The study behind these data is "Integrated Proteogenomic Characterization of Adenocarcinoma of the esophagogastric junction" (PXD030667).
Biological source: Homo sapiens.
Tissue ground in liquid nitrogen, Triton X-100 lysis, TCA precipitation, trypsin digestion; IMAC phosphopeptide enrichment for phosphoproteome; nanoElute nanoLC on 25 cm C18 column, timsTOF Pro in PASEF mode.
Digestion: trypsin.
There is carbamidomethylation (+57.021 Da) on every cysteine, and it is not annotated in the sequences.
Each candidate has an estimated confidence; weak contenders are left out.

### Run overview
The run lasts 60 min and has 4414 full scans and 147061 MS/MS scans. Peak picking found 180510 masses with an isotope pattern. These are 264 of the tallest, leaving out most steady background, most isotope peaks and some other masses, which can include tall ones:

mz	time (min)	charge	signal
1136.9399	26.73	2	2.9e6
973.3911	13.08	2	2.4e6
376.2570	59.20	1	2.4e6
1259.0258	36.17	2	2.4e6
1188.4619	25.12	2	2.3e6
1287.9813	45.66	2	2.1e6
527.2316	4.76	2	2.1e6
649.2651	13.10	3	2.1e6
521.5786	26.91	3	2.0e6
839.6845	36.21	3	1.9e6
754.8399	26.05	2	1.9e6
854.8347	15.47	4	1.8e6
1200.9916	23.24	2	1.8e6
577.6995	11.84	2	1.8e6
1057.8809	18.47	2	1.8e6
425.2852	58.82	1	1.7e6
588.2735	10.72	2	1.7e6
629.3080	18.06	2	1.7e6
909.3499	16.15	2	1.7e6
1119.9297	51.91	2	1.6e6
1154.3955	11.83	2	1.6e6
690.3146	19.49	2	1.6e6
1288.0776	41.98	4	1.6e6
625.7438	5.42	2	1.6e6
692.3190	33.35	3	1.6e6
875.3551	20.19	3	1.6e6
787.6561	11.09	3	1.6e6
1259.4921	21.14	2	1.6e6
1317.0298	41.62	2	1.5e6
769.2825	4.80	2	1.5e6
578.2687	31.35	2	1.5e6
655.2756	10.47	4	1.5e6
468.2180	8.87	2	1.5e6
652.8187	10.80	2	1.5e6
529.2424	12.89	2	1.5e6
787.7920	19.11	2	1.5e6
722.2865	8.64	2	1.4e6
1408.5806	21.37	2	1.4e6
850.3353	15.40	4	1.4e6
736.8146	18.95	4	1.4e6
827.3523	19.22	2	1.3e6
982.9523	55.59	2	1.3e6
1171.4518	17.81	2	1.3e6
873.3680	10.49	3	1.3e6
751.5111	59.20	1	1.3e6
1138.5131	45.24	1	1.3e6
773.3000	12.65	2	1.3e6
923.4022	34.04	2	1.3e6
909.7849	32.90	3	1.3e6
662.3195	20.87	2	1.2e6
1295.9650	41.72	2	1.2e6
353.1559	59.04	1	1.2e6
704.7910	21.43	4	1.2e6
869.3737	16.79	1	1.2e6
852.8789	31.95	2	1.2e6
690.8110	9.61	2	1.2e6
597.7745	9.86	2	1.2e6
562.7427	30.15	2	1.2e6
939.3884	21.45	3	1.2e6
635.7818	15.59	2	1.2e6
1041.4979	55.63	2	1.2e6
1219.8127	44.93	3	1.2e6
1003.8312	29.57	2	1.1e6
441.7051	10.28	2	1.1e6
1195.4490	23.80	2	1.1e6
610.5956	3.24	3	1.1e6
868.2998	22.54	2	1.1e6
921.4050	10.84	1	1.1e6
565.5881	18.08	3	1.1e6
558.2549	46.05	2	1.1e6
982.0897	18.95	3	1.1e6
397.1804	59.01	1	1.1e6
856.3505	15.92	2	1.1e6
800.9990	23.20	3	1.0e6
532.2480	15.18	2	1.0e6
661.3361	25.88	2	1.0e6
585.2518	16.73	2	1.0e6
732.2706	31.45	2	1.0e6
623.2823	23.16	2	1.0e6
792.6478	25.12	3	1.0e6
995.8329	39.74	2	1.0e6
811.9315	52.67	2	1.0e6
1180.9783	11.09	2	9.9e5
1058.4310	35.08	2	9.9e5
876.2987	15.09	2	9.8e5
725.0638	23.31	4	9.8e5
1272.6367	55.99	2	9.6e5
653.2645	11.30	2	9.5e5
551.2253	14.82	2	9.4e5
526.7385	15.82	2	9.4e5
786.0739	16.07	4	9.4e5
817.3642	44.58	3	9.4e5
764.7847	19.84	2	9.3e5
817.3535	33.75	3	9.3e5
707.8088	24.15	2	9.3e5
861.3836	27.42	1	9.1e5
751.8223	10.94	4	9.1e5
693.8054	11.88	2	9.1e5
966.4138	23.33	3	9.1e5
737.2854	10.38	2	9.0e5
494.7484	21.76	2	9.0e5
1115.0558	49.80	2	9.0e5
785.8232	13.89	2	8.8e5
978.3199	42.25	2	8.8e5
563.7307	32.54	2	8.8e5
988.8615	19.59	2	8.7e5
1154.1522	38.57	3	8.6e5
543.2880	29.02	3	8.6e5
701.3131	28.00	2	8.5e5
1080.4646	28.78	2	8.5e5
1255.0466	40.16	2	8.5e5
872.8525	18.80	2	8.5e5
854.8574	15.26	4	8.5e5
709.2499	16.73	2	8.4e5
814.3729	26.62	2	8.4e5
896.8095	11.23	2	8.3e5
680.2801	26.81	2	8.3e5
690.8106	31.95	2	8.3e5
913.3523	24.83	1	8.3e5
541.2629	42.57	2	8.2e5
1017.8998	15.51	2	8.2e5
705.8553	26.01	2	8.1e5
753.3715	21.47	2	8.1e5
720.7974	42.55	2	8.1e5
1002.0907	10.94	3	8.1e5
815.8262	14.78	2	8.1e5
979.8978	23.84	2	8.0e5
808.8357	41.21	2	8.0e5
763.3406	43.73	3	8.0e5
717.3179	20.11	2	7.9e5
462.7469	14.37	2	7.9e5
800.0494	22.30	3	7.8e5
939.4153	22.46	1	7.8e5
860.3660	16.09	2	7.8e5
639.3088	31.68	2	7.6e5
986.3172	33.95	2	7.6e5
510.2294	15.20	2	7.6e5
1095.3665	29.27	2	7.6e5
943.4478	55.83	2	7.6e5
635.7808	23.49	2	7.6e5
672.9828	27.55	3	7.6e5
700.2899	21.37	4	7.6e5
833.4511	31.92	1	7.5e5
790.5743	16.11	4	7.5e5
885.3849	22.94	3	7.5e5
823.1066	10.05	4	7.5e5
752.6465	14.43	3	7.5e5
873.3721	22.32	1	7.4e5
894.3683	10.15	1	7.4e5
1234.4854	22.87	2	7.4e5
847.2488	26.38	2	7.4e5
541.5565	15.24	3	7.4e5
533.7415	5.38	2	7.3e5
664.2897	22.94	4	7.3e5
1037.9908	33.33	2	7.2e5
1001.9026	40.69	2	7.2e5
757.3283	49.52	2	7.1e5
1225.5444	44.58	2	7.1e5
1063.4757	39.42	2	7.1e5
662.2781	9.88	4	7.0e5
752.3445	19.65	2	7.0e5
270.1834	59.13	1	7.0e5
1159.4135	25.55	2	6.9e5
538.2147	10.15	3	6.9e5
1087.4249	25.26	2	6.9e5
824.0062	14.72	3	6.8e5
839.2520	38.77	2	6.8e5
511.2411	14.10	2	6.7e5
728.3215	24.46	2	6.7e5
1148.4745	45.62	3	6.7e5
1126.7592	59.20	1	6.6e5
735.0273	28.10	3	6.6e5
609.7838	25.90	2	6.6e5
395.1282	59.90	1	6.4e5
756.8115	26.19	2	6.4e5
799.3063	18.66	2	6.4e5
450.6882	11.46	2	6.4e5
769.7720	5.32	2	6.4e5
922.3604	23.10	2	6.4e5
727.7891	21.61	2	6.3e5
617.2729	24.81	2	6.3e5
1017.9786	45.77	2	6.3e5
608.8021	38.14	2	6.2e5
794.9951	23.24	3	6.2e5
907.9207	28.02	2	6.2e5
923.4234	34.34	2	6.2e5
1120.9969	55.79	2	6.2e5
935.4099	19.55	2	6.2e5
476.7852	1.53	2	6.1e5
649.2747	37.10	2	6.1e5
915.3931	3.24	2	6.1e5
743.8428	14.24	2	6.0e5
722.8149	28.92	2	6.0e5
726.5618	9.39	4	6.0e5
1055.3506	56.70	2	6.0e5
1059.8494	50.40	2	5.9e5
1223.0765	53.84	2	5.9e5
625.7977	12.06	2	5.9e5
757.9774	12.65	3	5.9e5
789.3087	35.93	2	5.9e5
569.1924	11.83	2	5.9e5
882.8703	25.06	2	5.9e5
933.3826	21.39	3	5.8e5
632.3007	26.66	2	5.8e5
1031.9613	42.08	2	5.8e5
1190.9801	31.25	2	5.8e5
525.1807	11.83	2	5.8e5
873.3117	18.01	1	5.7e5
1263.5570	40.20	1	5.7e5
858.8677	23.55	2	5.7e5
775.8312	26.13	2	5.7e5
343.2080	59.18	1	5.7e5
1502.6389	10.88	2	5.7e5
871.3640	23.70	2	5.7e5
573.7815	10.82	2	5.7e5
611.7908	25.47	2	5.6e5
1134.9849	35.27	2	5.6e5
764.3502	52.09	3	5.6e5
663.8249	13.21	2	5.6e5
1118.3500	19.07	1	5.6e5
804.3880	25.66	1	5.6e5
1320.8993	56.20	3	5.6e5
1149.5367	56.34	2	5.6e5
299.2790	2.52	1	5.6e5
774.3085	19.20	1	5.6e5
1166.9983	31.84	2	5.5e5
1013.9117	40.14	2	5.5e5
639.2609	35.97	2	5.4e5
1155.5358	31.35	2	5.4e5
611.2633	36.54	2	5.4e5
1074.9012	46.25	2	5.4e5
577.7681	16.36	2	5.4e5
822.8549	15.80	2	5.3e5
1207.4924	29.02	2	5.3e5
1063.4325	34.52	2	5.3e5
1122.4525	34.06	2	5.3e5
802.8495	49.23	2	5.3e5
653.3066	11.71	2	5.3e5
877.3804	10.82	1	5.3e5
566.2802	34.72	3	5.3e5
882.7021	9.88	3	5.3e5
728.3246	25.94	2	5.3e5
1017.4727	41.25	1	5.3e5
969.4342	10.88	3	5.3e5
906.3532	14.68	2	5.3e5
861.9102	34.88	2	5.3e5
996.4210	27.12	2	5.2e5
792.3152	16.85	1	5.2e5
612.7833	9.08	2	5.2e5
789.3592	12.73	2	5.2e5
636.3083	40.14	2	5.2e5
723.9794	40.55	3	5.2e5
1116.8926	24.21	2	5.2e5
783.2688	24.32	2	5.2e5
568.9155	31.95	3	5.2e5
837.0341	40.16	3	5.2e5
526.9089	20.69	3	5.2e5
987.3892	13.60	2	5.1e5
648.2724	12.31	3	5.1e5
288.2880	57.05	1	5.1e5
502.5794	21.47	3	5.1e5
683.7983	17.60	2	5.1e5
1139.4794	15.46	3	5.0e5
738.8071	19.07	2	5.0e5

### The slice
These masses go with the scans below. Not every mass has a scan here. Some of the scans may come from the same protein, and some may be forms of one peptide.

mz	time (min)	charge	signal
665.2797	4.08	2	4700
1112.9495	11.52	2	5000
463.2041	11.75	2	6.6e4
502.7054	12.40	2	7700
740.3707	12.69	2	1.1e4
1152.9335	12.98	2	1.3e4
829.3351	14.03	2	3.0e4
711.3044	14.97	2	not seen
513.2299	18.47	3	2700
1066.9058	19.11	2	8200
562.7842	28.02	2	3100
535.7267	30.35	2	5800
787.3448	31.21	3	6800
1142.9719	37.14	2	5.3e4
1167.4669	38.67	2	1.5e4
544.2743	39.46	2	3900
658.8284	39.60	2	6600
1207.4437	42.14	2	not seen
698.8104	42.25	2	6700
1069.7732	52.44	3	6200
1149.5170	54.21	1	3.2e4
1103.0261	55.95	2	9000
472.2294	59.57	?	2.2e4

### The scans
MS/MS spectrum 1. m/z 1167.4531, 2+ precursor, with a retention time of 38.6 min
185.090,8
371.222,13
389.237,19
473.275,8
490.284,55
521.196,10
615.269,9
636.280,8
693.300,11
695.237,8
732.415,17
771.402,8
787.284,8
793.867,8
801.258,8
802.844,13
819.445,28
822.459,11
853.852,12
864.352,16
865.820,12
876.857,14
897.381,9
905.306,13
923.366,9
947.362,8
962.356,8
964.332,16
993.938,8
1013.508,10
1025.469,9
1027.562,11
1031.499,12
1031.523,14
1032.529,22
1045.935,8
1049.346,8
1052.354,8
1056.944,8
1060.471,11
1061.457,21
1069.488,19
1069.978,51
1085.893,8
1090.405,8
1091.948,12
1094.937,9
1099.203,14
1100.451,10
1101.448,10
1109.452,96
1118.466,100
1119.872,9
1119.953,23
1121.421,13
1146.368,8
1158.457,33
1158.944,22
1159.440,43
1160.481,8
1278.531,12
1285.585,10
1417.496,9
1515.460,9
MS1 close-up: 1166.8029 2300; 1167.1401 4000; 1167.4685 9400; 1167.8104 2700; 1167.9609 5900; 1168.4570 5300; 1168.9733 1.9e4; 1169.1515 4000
Likeliest peptide: DTYSDRS[Phospho]GSSS[Phospho]PDSEITELK
Confidence in the match: 30%
Competing matches: DTYS[Phospho]DRSGSSS[Phospho]PDSEITELK, 10%; DT[Phospho]YSDRSGSSS[Phospho]PDSEITELK, 10%; DTYSDRSGS[Phospho]SS[Phospho]PDSEITELK, 10%
These differ only in where the modification sits.
From: CTP synthase 1 (CTPS1, P17812), if the peptide is right
Ions assigned, taking the likeliest candidate: y3-H2O (371.222); y3 (389.237); y4 (490.284); y6 (732.415); y7 (819.445); b8-H3PO4 (864.352); y15(2+) (876.857); b7 (905.306); b17-H2O(2+) (964.332); y9-H2O (1013.508); y9 (1031.523); b9 (1049.346); b19-NH3(2+) (1085.893); y19-NH3(2+) (1101.448); parent-H3PO4(2+) (1118.466); parent-H2O(2+) (1158.457); parent-NH3(2+) (1158.944); parent-NH3(2+) isotope (1159.440); b13-H3PO4 (1417.496); b13 (1515.460)

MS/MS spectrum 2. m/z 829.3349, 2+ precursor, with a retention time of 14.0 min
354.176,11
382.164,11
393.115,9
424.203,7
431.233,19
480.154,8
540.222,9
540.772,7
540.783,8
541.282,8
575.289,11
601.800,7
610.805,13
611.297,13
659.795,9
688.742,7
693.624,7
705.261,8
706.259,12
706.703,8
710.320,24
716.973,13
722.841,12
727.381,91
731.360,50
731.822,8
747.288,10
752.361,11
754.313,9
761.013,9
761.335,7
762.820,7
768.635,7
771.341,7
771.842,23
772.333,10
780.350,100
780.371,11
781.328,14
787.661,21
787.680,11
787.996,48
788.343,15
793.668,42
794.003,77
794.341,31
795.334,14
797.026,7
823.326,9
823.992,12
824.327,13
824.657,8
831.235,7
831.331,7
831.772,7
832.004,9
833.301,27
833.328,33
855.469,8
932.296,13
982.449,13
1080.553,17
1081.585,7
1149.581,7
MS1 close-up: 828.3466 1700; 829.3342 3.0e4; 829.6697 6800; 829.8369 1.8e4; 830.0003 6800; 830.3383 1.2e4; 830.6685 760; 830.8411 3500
Likeliest peptide: S[Phospho]ATAS[Phospho]PQQPQAQQR
Confidence in the match: 95%
From: Isoform 5 of Sorbin and SH3 domain-containing protein 1 (SORBS1, Q9BX66-5) (or a close relative)
Ions assigned: internal PQQ (354.176); b4-H2O (393.115); y3 (431.233); b5-H3PO4 (480.154); y9(2+) (540.783); y9(2+) isotope (541.282); y10-H3PO4(2+) (575.289); y11-H3PO4(2+) (610.805); y11(2+) (659.795); b7-H3PO4 (705.261); y12(2+) (710.320); y6 (727.381); parent-H3PO4(2+) (780.350); b8-H3PO4 (833.328); y9 (1080.553); y10-H3PO4 (1149.581)

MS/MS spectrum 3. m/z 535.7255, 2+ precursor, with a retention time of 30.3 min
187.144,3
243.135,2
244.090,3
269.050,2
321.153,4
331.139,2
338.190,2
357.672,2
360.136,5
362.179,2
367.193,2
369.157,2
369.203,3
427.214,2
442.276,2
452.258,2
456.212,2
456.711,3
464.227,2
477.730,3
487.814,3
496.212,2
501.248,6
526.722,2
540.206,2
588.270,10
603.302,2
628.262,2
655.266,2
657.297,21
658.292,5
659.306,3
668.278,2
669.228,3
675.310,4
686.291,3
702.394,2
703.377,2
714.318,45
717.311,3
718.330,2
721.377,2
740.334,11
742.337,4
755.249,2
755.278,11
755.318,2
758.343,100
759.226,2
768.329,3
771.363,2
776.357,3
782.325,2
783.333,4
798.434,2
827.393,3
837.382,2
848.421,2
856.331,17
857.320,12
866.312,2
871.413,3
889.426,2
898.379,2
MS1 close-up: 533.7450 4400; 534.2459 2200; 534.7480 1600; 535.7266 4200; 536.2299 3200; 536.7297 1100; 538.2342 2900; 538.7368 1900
Likeliest peptide: TITS[Phospho]SYYR
Confidence in the match: 90%
From: Ras-related protein Rab-1B (RAB1B, Q9H0U4) (or a close relative)
Ions assigned: a2 (187.144); y2-NH3 (321.153); y3 (501.248); parent-H2O(2+) (526.722); y4 (588.270); y5-H3PO4 (657.297); y5 (755.278); y6-H3PO4 (758.343); y6 (856.331)

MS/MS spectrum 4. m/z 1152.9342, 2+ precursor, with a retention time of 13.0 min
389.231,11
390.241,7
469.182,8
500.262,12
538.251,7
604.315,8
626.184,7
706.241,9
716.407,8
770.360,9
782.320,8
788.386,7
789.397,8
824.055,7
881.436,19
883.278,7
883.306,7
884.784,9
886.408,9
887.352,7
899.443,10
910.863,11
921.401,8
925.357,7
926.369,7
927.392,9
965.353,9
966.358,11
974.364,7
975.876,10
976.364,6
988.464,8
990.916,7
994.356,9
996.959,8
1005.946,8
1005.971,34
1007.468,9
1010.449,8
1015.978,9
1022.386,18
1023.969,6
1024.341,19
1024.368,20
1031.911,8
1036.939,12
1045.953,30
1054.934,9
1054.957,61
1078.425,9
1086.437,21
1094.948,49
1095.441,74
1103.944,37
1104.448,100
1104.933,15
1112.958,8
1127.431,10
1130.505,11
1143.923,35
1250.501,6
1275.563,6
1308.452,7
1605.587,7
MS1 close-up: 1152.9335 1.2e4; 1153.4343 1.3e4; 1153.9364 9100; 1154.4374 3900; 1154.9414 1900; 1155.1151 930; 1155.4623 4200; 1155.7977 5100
Likeliest peptide: EKPNSGGTKS[Phospho]DS[Phospho]AS[Phospho]DSQEIK
Confidence in the match: 35%
Competing matches: EKPNSGGTKS[Phospho]DS[Phospho]ASDS[Phospho]QEIK, 30%; EKPNSGGTKS[Phospho]DSAS[Phospho]DS[Phospho]QEIK, 5%
These differ only in where the modification sits.
From: Glycylpeptide N-tetradecanoyltransferase 2 (NMT2, O60551), if the peptide is right
Ions assigned, taking the likeliest candidate: y4-NH3 (500.262); y7-H3PO4 (788.386); b9-H2O (881.436); b9 (899.443); b18-H3PO4(2+) (974.364); y18(2+) (1024.368); parent-H3PO4(2+) (1103.944); parent-H2O(2+) (1143.923); b12-H3PO4 (1250.501); y11-H3PO4 (1308.452)

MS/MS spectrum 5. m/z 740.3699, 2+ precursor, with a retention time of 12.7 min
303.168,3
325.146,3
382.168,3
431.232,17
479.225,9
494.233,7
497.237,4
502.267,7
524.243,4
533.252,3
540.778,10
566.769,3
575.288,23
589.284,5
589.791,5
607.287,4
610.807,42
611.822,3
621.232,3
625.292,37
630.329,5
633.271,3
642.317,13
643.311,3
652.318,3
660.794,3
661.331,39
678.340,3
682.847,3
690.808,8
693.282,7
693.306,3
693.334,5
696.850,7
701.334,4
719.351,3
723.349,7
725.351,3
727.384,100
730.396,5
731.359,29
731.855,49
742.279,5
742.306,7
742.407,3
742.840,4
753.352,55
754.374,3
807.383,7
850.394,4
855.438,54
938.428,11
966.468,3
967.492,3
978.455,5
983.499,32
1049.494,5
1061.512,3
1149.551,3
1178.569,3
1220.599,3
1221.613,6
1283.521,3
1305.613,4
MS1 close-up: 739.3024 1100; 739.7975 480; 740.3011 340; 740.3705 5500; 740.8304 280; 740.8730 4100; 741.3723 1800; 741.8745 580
Against scan 2, this peptide measures about 177.93 Da lighter. Shared peaks include scan 2's y3, y6 and y9(2+).
Likeliest peptide: SATAS[Dehydrated]PQQPQAQQR
Confidence in the match: 90%
From: Isoform 5 of Sorbin and SH3 domain-containing protein 1 (SORBS1, Q9BX66-5) (or a close relative)
Ions assigned: b5-H2O (382.168); y3 (431.232); b6-H2O (479.225); b6 (497.237); y4 (502.267); y9(2+) (540.778); y10(2+) (575.288); b7-H2O (607.287); y11(2+) (610.807); b7 (625.292); y5 (630.329); y12(2+) (661.331); y13(2+) (696.850); a8 (725.351); y6 (727.384); parent-H2O(2+) (731.359); parent-NH3(2+) (731.855); b8 (753.352); b9 (850.394); y7 (855.438); y8-NH3 (966.468); b10 (978.455); y8 (983.499); b11 (1049.494); y11 (1220.599); b13 (1305.613)

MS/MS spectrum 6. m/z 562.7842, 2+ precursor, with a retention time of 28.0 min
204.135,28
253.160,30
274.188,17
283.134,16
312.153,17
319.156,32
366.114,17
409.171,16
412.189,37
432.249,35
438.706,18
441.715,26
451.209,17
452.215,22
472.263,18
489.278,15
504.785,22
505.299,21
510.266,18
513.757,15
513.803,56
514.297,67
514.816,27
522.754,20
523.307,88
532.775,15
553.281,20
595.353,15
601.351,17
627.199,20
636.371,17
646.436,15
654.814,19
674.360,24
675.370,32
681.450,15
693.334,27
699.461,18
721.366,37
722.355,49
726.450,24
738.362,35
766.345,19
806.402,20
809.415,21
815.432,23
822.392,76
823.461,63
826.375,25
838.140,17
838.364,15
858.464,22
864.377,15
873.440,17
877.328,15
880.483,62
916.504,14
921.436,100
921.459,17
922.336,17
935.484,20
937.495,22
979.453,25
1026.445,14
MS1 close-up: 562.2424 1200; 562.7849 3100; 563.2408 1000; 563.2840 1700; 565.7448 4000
Likeliest peptide: IRT[Phospho]IELDGK
Confidence in the match: 98%
From: Ras-related protein Rab-1B (RAB1B, Q9H0U4) (or a close relative)
Ions assigned: y2 (204.135); y3 (319.156); y4 (432.249); b3 (451.209); b7-H2O(2+) (452.215); parent-H3PO4(2+) (513.803); b5-H3PO4 (595.353); y6 (674.360); b5 (693.334); b6 (806.402); b7-H3PO4 (823.461); y7-NH3 (838.364); b8-H3PO4 (880.483); b7 (921.436)

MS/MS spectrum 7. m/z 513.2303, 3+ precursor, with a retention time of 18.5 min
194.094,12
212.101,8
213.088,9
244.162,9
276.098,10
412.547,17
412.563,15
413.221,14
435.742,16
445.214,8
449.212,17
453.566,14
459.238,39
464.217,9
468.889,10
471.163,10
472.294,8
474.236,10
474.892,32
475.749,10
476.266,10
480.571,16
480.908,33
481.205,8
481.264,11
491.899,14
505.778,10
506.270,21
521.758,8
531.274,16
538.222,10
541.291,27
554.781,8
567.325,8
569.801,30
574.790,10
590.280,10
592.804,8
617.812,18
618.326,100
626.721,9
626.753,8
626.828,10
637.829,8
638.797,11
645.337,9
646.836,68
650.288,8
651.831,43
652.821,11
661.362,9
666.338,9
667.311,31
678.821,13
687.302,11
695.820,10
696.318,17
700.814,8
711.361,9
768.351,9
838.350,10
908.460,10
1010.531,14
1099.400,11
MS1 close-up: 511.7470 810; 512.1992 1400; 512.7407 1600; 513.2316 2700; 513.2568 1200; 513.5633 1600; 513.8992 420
Likeliest peptide: M[Oxidation]GPGAAS[Phospho]GGERPNLK
Confidence in the match: 90%
From: Ras-related protein Rab-1B (RAB1B, Q9H0U4) (or a close relative)
Ions assigned: internal GPG (212.101); y8(2+) (435.742); y13(3+) (445.214); parent-H3PO4(3+) (480.571); parent-CH4SO(3+) (491.899); y10-H3PO4(2+) (505.778); y11-H3PO4(2+) (541.291); y12-H3PO4(2+) (569.801); y11(2+) (590.280); y13-H3PO4(2+) (618.326); y14-H3PO4(2+) (646.836); y13(2+) (667.311); y14-NH3(2+) (687.302); y14(2+) (695.820); y10-H3PO4 (1010.531)

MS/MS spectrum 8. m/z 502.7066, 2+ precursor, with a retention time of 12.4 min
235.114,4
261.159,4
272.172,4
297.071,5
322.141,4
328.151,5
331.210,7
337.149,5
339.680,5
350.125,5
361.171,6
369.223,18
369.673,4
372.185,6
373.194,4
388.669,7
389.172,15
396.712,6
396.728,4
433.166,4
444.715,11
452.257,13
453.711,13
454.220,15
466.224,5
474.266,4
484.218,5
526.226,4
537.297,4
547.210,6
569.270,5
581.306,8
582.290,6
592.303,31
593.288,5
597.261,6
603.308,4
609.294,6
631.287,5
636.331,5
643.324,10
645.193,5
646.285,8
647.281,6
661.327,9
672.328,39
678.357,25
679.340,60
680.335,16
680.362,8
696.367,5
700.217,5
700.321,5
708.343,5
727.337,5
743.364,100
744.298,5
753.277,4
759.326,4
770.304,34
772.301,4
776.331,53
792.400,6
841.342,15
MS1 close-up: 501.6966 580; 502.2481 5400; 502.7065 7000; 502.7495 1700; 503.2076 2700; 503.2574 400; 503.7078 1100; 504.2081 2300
Likeliest peptide: YAS[Phospho]ENVNK
Confidence in the match: 99%
From: Ras-related protein Rab-1B (RAB1B, Q9H0U4) (or a close relative)
Ions assigned: y2 (261.159); y7-H3PO4(2+) (372.185); b4-H3PO4 (433.166); parent-H3PO4(2+) (453.711); y4 (474.266); b5-H3PO4 (547.210); y5 (603.308); b5 (645.193); b6-H3PO4 (646.285); y6-H3PO4 (672.328); y7-H3PO4 (743.364); y6-NH3 (753.277); y6 (770.304); y7 (841.342)

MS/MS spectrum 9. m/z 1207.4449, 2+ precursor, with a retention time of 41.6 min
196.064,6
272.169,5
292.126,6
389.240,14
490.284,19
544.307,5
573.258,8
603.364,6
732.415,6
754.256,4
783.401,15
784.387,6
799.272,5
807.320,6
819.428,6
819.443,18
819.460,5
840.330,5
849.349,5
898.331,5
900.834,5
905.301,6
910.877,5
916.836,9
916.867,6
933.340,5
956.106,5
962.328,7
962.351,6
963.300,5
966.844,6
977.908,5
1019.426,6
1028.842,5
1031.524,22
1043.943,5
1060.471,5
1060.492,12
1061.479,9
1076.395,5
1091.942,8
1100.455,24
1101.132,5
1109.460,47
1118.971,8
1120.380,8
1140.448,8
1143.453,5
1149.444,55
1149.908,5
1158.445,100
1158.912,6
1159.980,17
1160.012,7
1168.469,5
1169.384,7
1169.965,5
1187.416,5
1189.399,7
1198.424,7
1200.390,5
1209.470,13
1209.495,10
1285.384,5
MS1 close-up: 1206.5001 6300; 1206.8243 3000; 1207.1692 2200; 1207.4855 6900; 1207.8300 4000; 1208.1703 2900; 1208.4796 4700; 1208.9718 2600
Likeliest peptide: DTYSDRS[Phospho]GS[Phospho]SS[Phospho]PDSEITELK
Confidence in the match: 20%
Competing matches: DTYSDRS[Phospho]GSS[Phospho]S[Phospho]PDSEITELK, 15%; DTYS[Phospho]DRSGS[Phospho]SS[Phospho]PDSEITELK, 10%; DTYS[Phospho]DRSGSS[Phospho]S[Phospho]PDSEITELK, 10%
These differ only in where the modification sits.
From: CTP synthase 1 (CTPS1, P17812), if the peptide is right
Ions assigned, taking the likeliest candidate: y3 (389.240); y4 (490.284); y5 (603.364); y6 (732.415); b7-H3PO4 (807.320); y7 (819.443); b7 (905.301); y15(2+) (916.836); b8 (962.328); b18-H3PO4(2+) (1028.842); y9 (1031.524); y19(2+) (1149.908); parent-H3PO4(2+) (1158.445); parent-H2O(2+) (1198.424); b11-H3PO4 (1285.384)

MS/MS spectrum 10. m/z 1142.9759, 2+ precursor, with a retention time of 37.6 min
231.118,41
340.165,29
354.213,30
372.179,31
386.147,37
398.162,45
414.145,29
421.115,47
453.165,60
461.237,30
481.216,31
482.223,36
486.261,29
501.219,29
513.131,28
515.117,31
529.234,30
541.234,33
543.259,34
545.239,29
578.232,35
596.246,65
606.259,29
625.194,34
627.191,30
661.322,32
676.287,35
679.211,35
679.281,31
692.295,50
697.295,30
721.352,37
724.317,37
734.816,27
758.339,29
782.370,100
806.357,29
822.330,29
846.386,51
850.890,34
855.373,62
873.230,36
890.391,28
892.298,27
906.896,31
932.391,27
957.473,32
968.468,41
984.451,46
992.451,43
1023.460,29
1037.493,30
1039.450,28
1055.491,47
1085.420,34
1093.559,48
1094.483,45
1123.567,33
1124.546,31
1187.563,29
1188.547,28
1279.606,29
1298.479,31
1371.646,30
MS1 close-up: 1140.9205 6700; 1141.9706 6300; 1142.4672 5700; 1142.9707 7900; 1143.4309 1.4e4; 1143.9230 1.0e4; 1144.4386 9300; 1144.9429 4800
Likeliest peptide: SSPCLSTAS[Phospho]QMSSVSM[Oxidation]ASGSVK
Confidence in the match: 15%
Competing matches: SSPCLS[Phospho]TASQMSSVSM[Oxidation]ASGSVK, 15%; S[Phospho]SPCLSTASQMSSVSM[Oxidation]ASGSVK, 15%; SSPCLST[Phospho]ASQMSSVSM[Oxidation]ASGSVK, 10%
These differ only in where the modification sits.
From: Calmodulin-regulated spectrin-associated protein 1 (CAMSAP1, Q5T5Y3), if the peptide is right
Ions assigned, taking the likeliest candidate: b4-H2O (414.145); b5 (545.239); y8 (782.370); y10 (968.468); y11-H2O (1037.493); y11 (1055.491)

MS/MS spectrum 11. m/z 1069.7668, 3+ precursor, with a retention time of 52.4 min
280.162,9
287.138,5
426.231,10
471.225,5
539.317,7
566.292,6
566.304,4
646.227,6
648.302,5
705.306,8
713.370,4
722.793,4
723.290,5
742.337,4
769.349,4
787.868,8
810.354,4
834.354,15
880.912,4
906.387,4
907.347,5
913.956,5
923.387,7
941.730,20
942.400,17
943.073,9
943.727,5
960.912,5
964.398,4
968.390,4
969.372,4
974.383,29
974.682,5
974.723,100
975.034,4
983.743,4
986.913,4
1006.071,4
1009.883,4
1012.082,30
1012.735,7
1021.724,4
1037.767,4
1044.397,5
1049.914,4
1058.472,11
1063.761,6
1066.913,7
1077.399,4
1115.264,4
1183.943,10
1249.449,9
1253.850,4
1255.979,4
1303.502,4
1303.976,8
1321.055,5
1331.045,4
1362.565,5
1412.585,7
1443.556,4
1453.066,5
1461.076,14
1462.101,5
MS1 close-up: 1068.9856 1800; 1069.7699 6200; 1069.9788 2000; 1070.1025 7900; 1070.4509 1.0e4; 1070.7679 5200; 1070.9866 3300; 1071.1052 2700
Likeliest peptide: [Acetyl]-MLPSLQESM[Oxidation]DGDEKELES[Phospho]SEEGGSAEER
Confidence in the match: 55%
Competing matches: [Acetyl]-MLPSLQESM[Oxidation]DGDEKELESS[Phospho]EEGGSAEER, 30%
These differ only in where the modification sits.
From: Protein Njmu-R1 (C17orf75, Q9HAS0)
Ions assigned, taking the likeliest candidate: b2 (287.138); internal PSLQ (426.231); b4 (471.225); b5-H2O (566.304); y6 (648.302); y7 (705.306); b14(2+) (810.354); y8 (834.354); y16(2+) (923.387); y26(3+) (974.383); b17-H2O(2+) (986.913); y27(3+) (1012.082); b9-NH3 (1058.472); parent-H2O(3+) (1063.761); y19(2+) (1066.913); y21(2+) (1183.943); y23-H2O(2+) (1303.502); y23-NH3(2+) (1303.976); b12 (1362.565); b26-H2O(2+) (1443.556); y26(2+) (1461.076)

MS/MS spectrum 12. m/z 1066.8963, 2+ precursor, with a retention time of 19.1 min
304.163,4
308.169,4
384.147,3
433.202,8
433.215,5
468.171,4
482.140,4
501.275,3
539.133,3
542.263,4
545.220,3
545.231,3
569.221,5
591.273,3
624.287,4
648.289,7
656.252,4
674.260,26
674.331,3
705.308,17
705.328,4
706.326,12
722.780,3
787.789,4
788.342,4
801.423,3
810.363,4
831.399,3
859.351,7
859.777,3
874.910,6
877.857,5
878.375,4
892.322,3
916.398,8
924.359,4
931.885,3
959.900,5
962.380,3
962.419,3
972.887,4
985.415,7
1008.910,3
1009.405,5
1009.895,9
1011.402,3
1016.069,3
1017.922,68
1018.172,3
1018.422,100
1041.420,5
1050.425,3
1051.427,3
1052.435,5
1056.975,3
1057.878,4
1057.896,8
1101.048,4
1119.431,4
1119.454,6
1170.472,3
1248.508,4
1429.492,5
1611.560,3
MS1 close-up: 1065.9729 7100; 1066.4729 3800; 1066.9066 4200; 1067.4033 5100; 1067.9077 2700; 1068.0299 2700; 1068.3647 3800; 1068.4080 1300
Likeliest peptide: DGDEKELES[Phospho]SEEGGSAEER
Confidence in the match: 90%
Competing matches: DGDEKELESS[Phospho]EEGGSAEER, 10%
These differ only in where the modification sits.
From: Protein Njmu-R1 (C17orf75, Q9HAS0)
Ions assigned, taking the likeliest candidate: y2 (304.163); y3 (433.202); b5 (545.220); y5 (591.273); y6 (648.289); b6-H2O (656.252); b6 (674.260); y7 (705.308); b14-H3PO4(2+) (722.780); b8 (916.398); y17-H3PO4(2+) (931.885); b9-H3PO4 (985.415); y18(2+) (1009.405); parent-H3PO4(2+) (1017.922); parent-H3PO4(2+) isotope (1018.422); y10 (1050.425); y10 isotope (1051.427); parent-H2O(2+) (1057.896); y11-H3PO4 (1119.454); y12-H3PO4 (1248.508); b15-H2O (1611.560)

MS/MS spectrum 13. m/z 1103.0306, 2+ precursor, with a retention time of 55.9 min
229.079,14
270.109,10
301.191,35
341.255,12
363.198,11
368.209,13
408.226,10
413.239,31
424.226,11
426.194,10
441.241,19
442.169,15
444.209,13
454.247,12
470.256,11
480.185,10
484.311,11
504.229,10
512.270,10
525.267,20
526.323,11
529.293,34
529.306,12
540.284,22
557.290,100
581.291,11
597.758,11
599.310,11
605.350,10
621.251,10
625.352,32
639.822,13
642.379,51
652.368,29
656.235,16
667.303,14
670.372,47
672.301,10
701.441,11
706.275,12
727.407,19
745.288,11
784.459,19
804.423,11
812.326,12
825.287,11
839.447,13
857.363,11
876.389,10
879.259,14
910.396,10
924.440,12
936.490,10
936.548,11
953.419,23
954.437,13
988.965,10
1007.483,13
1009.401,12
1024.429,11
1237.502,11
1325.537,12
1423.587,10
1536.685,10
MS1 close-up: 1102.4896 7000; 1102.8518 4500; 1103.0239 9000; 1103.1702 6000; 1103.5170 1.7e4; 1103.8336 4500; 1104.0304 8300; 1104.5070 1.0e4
Likeliest peptide: SGLGELILPENEPGSS[Phospho]IMPGK
Confidence in the match: 55%
Competing matches: SGLGELILPENEPGS[Phospho]SIMPGK, 35%
These differ only in where the modification sits.
From: Fumarate hydratase, mitochondrial (FH, P07954)
Ions assigned, taking the likeliest candidate: y3 (301.191); internal LGEL (413.239); b5-H2O (426.194); b5 (444.209); a6 (529.293); b6 (557.290); a7 (642.379); b7-H2O (652.368); b7 (670.372); y9 (953.419); y12 (1325.537)

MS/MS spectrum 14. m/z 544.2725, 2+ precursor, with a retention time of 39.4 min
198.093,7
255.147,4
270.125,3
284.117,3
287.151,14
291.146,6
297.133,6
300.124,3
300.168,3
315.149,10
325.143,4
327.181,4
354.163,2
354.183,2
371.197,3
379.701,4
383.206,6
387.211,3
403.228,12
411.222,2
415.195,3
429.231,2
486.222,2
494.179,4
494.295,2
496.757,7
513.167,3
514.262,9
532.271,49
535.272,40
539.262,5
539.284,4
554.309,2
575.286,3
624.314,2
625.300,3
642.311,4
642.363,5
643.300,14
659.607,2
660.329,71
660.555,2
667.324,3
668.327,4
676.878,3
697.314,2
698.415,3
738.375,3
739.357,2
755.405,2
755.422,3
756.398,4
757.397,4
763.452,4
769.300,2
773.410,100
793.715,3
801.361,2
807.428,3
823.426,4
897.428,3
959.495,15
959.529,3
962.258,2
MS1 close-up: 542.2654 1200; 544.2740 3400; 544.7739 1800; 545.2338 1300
Likeliest peptide: QWLQEIDR
Confidence in the match: 90%
From: Ras-related protein Rab-1B (RAB1B, Q9H0U4) (or a close relative)
Ions assigned: a2 (287.151); b2-H2O (297.133); internal WL (300.168); b2 (315.149); y6(2+) (387.211); y3 (403.228); y4-H2O (514.262); y4 (532.271); parent-H2O(2+) (535.272); b4-NH3 (539.262); y5-H2O (642.311); y5-NH3 (643.300); y5 (660.329); b5-H2O (667.324); y6-H2O (755.405); y6-NH3 (756.398); y6 (773.410); y7 (959.495)

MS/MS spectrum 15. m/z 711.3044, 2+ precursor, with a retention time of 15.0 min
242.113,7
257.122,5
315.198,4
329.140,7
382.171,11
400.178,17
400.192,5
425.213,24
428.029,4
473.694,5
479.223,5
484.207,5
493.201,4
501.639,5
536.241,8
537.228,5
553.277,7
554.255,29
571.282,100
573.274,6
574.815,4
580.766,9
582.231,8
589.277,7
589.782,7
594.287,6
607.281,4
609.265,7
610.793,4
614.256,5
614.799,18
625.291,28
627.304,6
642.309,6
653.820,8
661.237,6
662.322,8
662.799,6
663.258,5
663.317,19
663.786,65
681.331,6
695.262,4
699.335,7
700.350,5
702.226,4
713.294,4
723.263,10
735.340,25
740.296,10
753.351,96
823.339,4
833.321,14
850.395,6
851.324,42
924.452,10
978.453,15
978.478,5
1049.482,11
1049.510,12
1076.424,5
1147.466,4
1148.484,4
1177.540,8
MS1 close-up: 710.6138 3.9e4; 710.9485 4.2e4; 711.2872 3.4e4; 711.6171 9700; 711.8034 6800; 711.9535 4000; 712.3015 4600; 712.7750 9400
Likeliest peptide: SATAS[Phospho]PQQPQAQQ
Confidence in the match: 75%
Competing matches: S[Phospho]ATASPQQPQAQQ, 20%
These differ only in where the modification sits.
From: Isoform 5 of Sorbin and SH3 domain-containing protein 1 (SORBS1, Q9BX66-5) (or a close relative)
Ions assigned, taking the likeliest candidate: b3-H2O (242.113); y2-H2O (257.122); y3-NH3 (329.140); b5-H3PO4 (400.178); internal QPQA (425.213); y5-NH3 (554.255); y5 (571.282); b7-H3PO4 (625.291); parent-H3PO4(2+) (662.322); y6 (699.335); b7 (723.263); b8-H3PO4 (753.351); b8-H2O (833.321); b9-H3PO4 (850.395); b8 (851.324); y8 (924.452); b10-H3PO4 (978.453); b11-H3PO4 (1049.510); b10 (1076.424); b11 (1147.466); b12-H3PO4 (1177.540)

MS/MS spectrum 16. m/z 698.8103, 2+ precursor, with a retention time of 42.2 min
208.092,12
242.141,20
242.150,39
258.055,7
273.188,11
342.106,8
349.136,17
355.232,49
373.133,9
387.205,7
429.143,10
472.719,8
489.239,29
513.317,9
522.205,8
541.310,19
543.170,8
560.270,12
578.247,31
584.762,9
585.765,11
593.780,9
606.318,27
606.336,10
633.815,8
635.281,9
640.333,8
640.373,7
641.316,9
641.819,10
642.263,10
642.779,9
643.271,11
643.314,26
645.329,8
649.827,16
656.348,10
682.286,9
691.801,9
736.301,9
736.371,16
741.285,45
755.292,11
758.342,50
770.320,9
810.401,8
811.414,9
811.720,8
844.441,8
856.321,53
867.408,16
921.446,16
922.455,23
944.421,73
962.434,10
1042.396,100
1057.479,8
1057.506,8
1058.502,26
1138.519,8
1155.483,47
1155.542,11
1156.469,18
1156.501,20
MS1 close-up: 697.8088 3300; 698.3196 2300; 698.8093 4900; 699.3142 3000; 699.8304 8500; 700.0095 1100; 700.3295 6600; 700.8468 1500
Likeliest peptide: LQIWDT[Phospho]AGQER
Confidence in the match: 50%
Competing matches: LQLWDT[Phospho]AGQER, 35%; IQLWDT[Phospho]AGQER, 5%; IQIWDT[Phospho]AGQER, 5%
The sequence fits with Ile and with Leu.
From: Ras-related protein Rab-1B (RAB1B, Q9H0U4) (or a close relative)
Ions assigned, taking the likeliest candidate: b2 (242.150); b3 (355.232); y8-H3PO4(2+) (472.719); y4 (489.239); a4 (513.317); b4 (541.310); y5 (560.270); y9(2+) (578.247); y10(2+) (642.263); y6-H3PO4 (643.314); parent-H3PO4(2+) (649.827); b5 (656.348); y6 (741.285); y7-H3PO4 (758.342); b7-H3PO4 (810.401); y7 (856.321); y8-H3PO4 (944.421); y8 (1042.396); y9-H3PO4 (1057.506); y9 (1155.483)

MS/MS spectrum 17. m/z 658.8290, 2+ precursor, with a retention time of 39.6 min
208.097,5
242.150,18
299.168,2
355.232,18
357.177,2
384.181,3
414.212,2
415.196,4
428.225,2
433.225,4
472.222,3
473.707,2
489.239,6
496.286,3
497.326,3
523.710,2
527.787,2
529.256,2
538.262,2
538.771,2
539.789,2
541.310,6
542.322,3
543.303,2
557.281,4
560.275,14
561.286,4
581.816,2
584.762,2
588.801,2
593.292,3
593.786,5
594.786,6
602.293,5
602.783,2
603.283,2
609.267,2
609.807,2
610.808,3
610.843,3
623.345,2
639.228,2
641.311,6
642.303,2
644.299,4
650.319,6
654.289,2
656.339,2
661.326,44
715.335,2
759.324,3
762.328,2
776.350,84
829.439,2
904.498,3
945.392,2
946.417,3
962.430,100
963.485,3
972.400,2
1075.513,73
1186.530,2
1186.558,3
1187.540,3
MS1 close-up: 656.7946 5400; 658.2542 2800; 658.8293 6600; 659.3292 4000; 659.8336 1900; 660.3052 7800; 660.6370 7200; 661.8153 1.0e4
Likeliest peptide: LQIWDTAGQER
Confidence in the match: 50%
Competing matches: LQLWDTAGQER, 35%; IQLWDTAGQER, 5%; IQIWDTAGQER, 5%
The sequence fits with Ile and with Leu.
From: Ras-related protein Rab-1B (RAB1B, Q9H0U4) (or a close relative)
Ions assigned, taking the likeliest candidate: b2 (242.150); b3 (355.232); y3-H2O (414.212); y3-NH3 (415.196); internal QIW (428.225); y4 (489.239); y9-H2O(2+) (529.256); y9(2+) (538.262); b4 (541.310); y5 (560.275); y10-H2O(2+) (593.292); y10(2+) (602.293); y6-NH3 (644.299); parent-NH3(2+) (650.319); b5 (656.339); y6 (661.326); y7-NH3 (759.324); y7 (776.350); y8-NH3 (945.392); y8 (962.430); y9 (1075.513); y10-NH3 (1186.558)

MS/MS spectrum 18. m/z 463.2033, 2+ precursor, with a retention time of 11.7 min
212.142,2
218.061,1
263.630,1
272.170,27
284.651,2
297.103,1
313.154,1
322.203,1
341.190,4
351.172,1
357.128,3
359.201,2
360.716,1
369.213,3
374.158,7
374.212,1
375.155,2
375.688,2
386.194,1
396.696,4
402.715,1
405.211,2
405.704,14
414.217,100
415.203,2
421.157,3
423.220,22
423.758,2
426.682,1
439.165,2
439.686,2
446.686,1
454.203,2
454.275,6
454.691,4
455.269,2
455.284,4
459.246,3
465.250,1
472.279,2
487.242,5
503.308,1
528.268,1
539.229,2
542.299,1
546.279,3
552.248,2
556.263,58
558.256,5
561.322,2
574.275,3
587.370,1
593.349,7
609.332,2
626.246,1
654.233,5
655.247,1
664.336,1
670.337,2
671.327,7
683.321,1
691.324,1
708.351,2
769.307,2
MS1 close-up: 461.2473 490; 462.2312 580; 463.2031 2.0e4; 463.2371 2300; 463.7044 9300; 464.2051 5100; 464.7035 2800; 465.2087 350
Likeliest peptide: GCRLS[Phospho]PR
Confidence in the match: 98%
From: CTP synthase 1 (CTPS1, P17812)
Ions assigned: b2 (218.061); y2 (272.170); y3-H3PO4 (341.190); b3-NH3 (357.128); b3 (374.158); parent-H3PO4(2+) (414.217); y3-H2O (421.157); y3 (439.165); parent-H2O(2+) (454.203); y4-H3PO4 (454.275); parent-NH3(2+) (454.691); a4 (459.246); b4 (487.242); y4 (552.248); b5-H3PO4 (556.263); a5 (626.246); b5 (654.233); y5-NH3 (691.324); y5 (708.351)

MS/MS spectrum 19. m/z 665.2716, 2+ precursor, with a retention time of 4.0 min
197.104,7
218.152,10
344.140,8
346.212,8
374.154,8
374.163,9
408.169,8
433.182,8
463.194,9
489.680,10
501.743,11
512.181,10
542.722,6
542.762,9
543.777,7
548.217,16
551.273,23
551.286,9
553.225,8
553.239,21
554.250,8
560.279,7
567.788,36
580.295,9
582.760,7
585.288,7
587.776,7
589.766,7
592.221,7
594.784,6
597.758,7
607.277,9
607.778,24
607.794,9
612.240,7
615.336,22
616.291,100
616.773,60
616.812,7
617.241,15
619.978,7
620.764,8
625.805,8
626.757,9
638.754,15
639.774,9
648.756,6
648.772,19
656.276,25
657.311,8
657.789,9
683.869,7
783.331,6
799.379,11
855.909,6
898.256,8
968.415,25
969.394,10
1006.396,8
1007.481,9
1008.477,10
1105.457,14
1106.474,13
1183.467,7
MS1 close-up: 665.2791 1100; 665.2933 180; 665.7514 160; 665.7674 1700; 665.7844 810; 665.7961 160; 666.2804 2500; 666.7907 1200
Likeliest peptide: no reliable match

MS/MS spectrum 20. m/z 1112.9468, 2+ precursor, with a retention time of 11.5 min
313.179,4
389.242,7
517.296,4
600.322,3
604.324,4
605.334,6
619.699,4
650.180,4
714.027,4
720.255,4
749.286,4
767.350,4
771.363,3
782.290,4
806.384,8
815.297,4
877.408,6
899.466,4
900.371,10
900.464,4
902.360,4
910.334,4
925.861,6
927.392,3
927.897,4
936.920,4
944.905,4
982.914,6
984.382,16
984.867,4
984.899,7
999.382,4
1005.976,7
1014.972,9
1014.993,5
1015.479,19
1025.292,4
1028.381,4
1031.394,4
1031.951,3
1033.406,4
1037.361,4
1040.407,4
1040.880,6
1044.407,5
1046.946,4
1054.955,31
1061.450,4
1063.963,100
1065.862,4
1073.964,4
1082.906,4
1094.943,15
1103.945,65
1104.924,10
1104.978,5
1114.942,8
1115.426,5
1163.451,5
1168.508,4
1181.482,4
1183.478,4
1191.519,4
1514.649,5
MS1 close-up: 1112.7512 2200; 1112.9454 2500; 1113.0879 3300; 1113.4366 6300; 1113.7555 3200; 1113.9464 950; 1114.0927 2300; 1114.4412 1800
Likeliest peptide: EKPNSGGTKS[Phospho]DS[Phospho]ASDSQEIK
Confidence in the match: 85%
From: Glycylpeptide N-tetradecanoyltransferase 2 (NMT2, O60551)
Ions assigned: y3 (389.242); y4 (517.296); y5 (604.324); b8 (771.363); y7 (806.384); b9 (899.466); b9 isotope (900.464); b17-NH3(2+) (910.334); y18(2+) (984.382); b19-NH3(2+) (1031.394); y9 (1044.407); parent-H3PO4(2+) (1063.963); parent-H2O(2+) (1103.945); b11-H2O (1163.451); b11 (1181.482); y14-H3PO4 (1514.649)

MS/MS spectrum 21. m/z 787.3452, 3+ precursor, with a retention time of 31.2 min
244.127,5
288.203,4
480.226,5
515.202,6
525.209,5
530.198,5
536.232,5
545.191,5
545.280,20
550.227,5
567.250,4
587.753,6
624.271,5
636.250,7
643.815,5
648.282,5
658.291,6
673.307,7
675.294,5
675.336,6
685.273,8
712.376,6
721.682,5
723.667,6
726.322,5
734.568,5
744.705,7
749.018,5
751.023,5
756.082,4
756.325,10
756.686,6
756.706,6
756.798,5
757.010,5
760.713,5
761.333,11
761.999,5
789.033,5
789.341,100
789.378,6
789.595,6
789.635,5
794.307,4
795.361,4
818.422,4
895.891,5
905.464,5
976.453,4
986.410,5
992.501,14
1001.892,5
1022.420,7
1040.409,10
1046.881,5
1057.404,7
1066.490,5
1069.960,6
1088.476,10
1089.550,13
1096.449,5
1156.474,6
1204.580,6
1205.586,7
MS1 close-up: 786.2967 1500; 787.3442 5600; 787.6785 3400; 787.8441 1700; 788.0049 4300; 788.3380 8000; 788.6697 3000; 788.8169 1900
Likeliest peptide: ALHHAAS[Phospho]CEVDPSSGDSISLAR
Confidence in the match: 90%
From: Calmodulin-regulated spectrin-associated protein 1 (CAMSAP1, Q5T5Y3)
Ions assigned: y11(2+) (545.280); b11(2+) (636.250); y13-NH3(2+) (643.815); y8 (818.422); y9 (905.464); y10 (992.501); b9 (1057.404); y20(2+) (1088.476); y11 (1089.550); b10 (1156.474); y12 (1204.580); y12 isotope (1205.586)

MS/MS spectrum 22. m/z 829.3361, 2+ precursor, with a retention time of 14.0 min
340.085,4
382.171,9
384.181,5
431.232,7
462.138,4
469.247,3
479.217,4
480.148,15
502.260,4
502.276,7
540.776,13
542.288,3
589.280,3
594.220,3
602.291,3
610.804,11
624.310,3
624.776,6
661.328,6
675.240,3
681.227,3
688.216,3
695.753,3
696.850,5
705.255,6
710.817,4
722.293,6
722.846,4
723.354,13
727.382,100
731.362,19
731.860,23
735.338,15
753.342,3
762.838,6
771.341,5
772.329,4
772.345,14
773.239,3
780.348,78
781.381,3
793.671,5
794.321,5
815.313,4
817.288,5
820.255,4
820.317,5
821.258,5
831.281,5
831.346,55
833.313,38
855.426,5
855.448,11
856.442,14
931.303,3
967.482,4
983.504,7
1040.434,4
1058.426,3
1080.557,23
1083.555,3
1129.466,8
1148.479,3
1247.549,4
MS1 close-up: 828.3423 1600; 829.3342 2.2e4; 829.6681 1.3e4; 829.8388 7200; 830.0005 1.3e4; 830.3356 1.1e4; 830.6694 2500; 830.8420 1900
Same precursor as scan 2 and at about the same time. Shared peaks include that scan's y3, y6, y9 and y9(2+).
Likeliest peptide: S[Phospho]ATAS[Phospho]PQQPQAQQR
Confidence in the match: 95%
From: Isoform 5 of Sorbin and SH3 domain-containing protein 1 (SORBS1, Q9BX66-5) (or a close relative)
Ions assigned: b3 (340.085); y3 (431.232); b5-H3PO4 (480.148); y4 (502.276); y9(2+) (540.776); y11-H3PO4(2+) (610.804); y12-H3PO4(2+) (661.328); y13-H3PO4(2+) (696.850); b7-H3PO4 (705.255); y6 (727.382); parent-H3PO4(2+) (780.348); b8-H3PO4 (833.313); y7 (855.448); b8 (931.303); y8 (983.504); b10-H3PO4 (1058.426); y9 (1080.557); b11-H3PO4 (1129.466); y10 (1247.549)

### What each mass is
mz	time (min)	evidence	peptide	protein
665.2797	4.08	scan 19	unknown	-
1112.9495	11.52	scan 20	EKPNSGGTKS[Phospho]DS[Phospho]ASDSQEIK	NMT2
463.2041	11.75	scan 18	GCRLS[Phospho]PR	CTPS1
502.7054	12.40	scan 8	YAS[Phospho]ENVNK	RAB1B (or a close relative)
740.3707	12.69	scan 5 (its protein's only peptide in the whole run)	SATAS[Dehydrated]PQQPQAQQR	SORBS1 (or a close relative) (rests on one peptide)
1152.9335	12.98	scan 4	EKPNSGGTKS[Phospho]DS[Phospho]AS[Phospho]DSQEIK (only a guess)	NMT2, if the peptide is right
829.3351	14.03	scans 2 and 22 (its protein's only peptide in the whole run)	S[Phospho]ATAS[Phospho]PQQPQAQQR	SORBS1 (or a close relative) (rests on one peptide)
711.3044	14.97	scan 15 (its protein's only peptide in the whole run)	SATAS[Phospho]PQQPQAQQ (site uncertain)	SORBS1 (or a close relative) (rests on one peptide)
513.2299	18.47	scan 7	M[Oxidation]GPGAAS[Phospho]GGERPNLK	RAB1B (or a close relative)
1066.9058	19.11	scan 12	DGDEKELES[Phospho]SEEGGSAEER (site uncertain)	C17orf75
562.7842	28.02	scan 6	IRT[Phospho]IELDGK	RAB1B (or a close relative)
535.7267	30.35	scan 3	TITS[Phospho]SYYR	RAB1B (or a close relative)
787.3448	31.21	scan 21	ALHHAAS[Phospho]CEVDPSSGDSISLAR	CAMSAP1
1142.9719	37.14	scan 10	SSPCLSTAS[Phospho]QMSSVSM[Oxidation]ASGSVK (only a guess)	CAMSAP1, if the peptide is right
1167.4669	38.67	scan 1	DTYSDRS[Phospho]GSSS[Phospho]PDSEITELK (only a guess)	CTPS1, if the peptide is right
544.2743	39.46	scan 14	QWLQEIDR	RAB1B (or a close relative)
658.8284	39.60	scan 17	LQIWDTAGQER (I or L uncertain)	RAB1B (or a close relative)
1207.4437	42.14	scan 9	DTYSDRS[Phospho]GS[Phospho]SS[Phospho]PDSEITELK (only a guess)	CTPS1, if the peptide is right
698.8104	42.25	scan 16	LQIWDT[Phospho]AGQER (I or L uncertain)	RAB1B (or a close relative)
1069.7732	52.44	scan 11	[Acetyl]-MLPSLQESM[Oxidation]DGDEKELES[Phospho]SEEGGSAEER (site uncertain)	C17orf75
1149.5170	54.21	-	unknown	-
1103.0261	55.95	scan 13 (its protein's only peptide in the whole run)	SGLGELILPENEPGSS[Phospho]IMPGK (site uncertain)	FH (rests on one peptide)
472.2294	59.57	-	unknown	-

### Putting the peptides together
- Scans 2, 5, 15 and 22: 2 peptides of Isoform 5 of Sorbin and SH3 domain-containing protein 1 (SORBS1, Q9BX66-5). These scans cover residues 919-932 of its 1004 residues. Each could also come from a close relative.
- Scans 3, 6, 7, 8, 14, 16 and 17: 6 peptides of Ras-related protein Rab-1B (RAB1B, Q9H0U4). These scans cover residues 47-55, 59-69, 72-79, 101-116 and 173-187 of its 201 residues. Each could also come from a close relative.
- Scans 11 and 12: 2 peptides of Protein Njmu-R1 (C17orf75, Q9HAS0). These scans cover residues 1-28 of its 396 residues.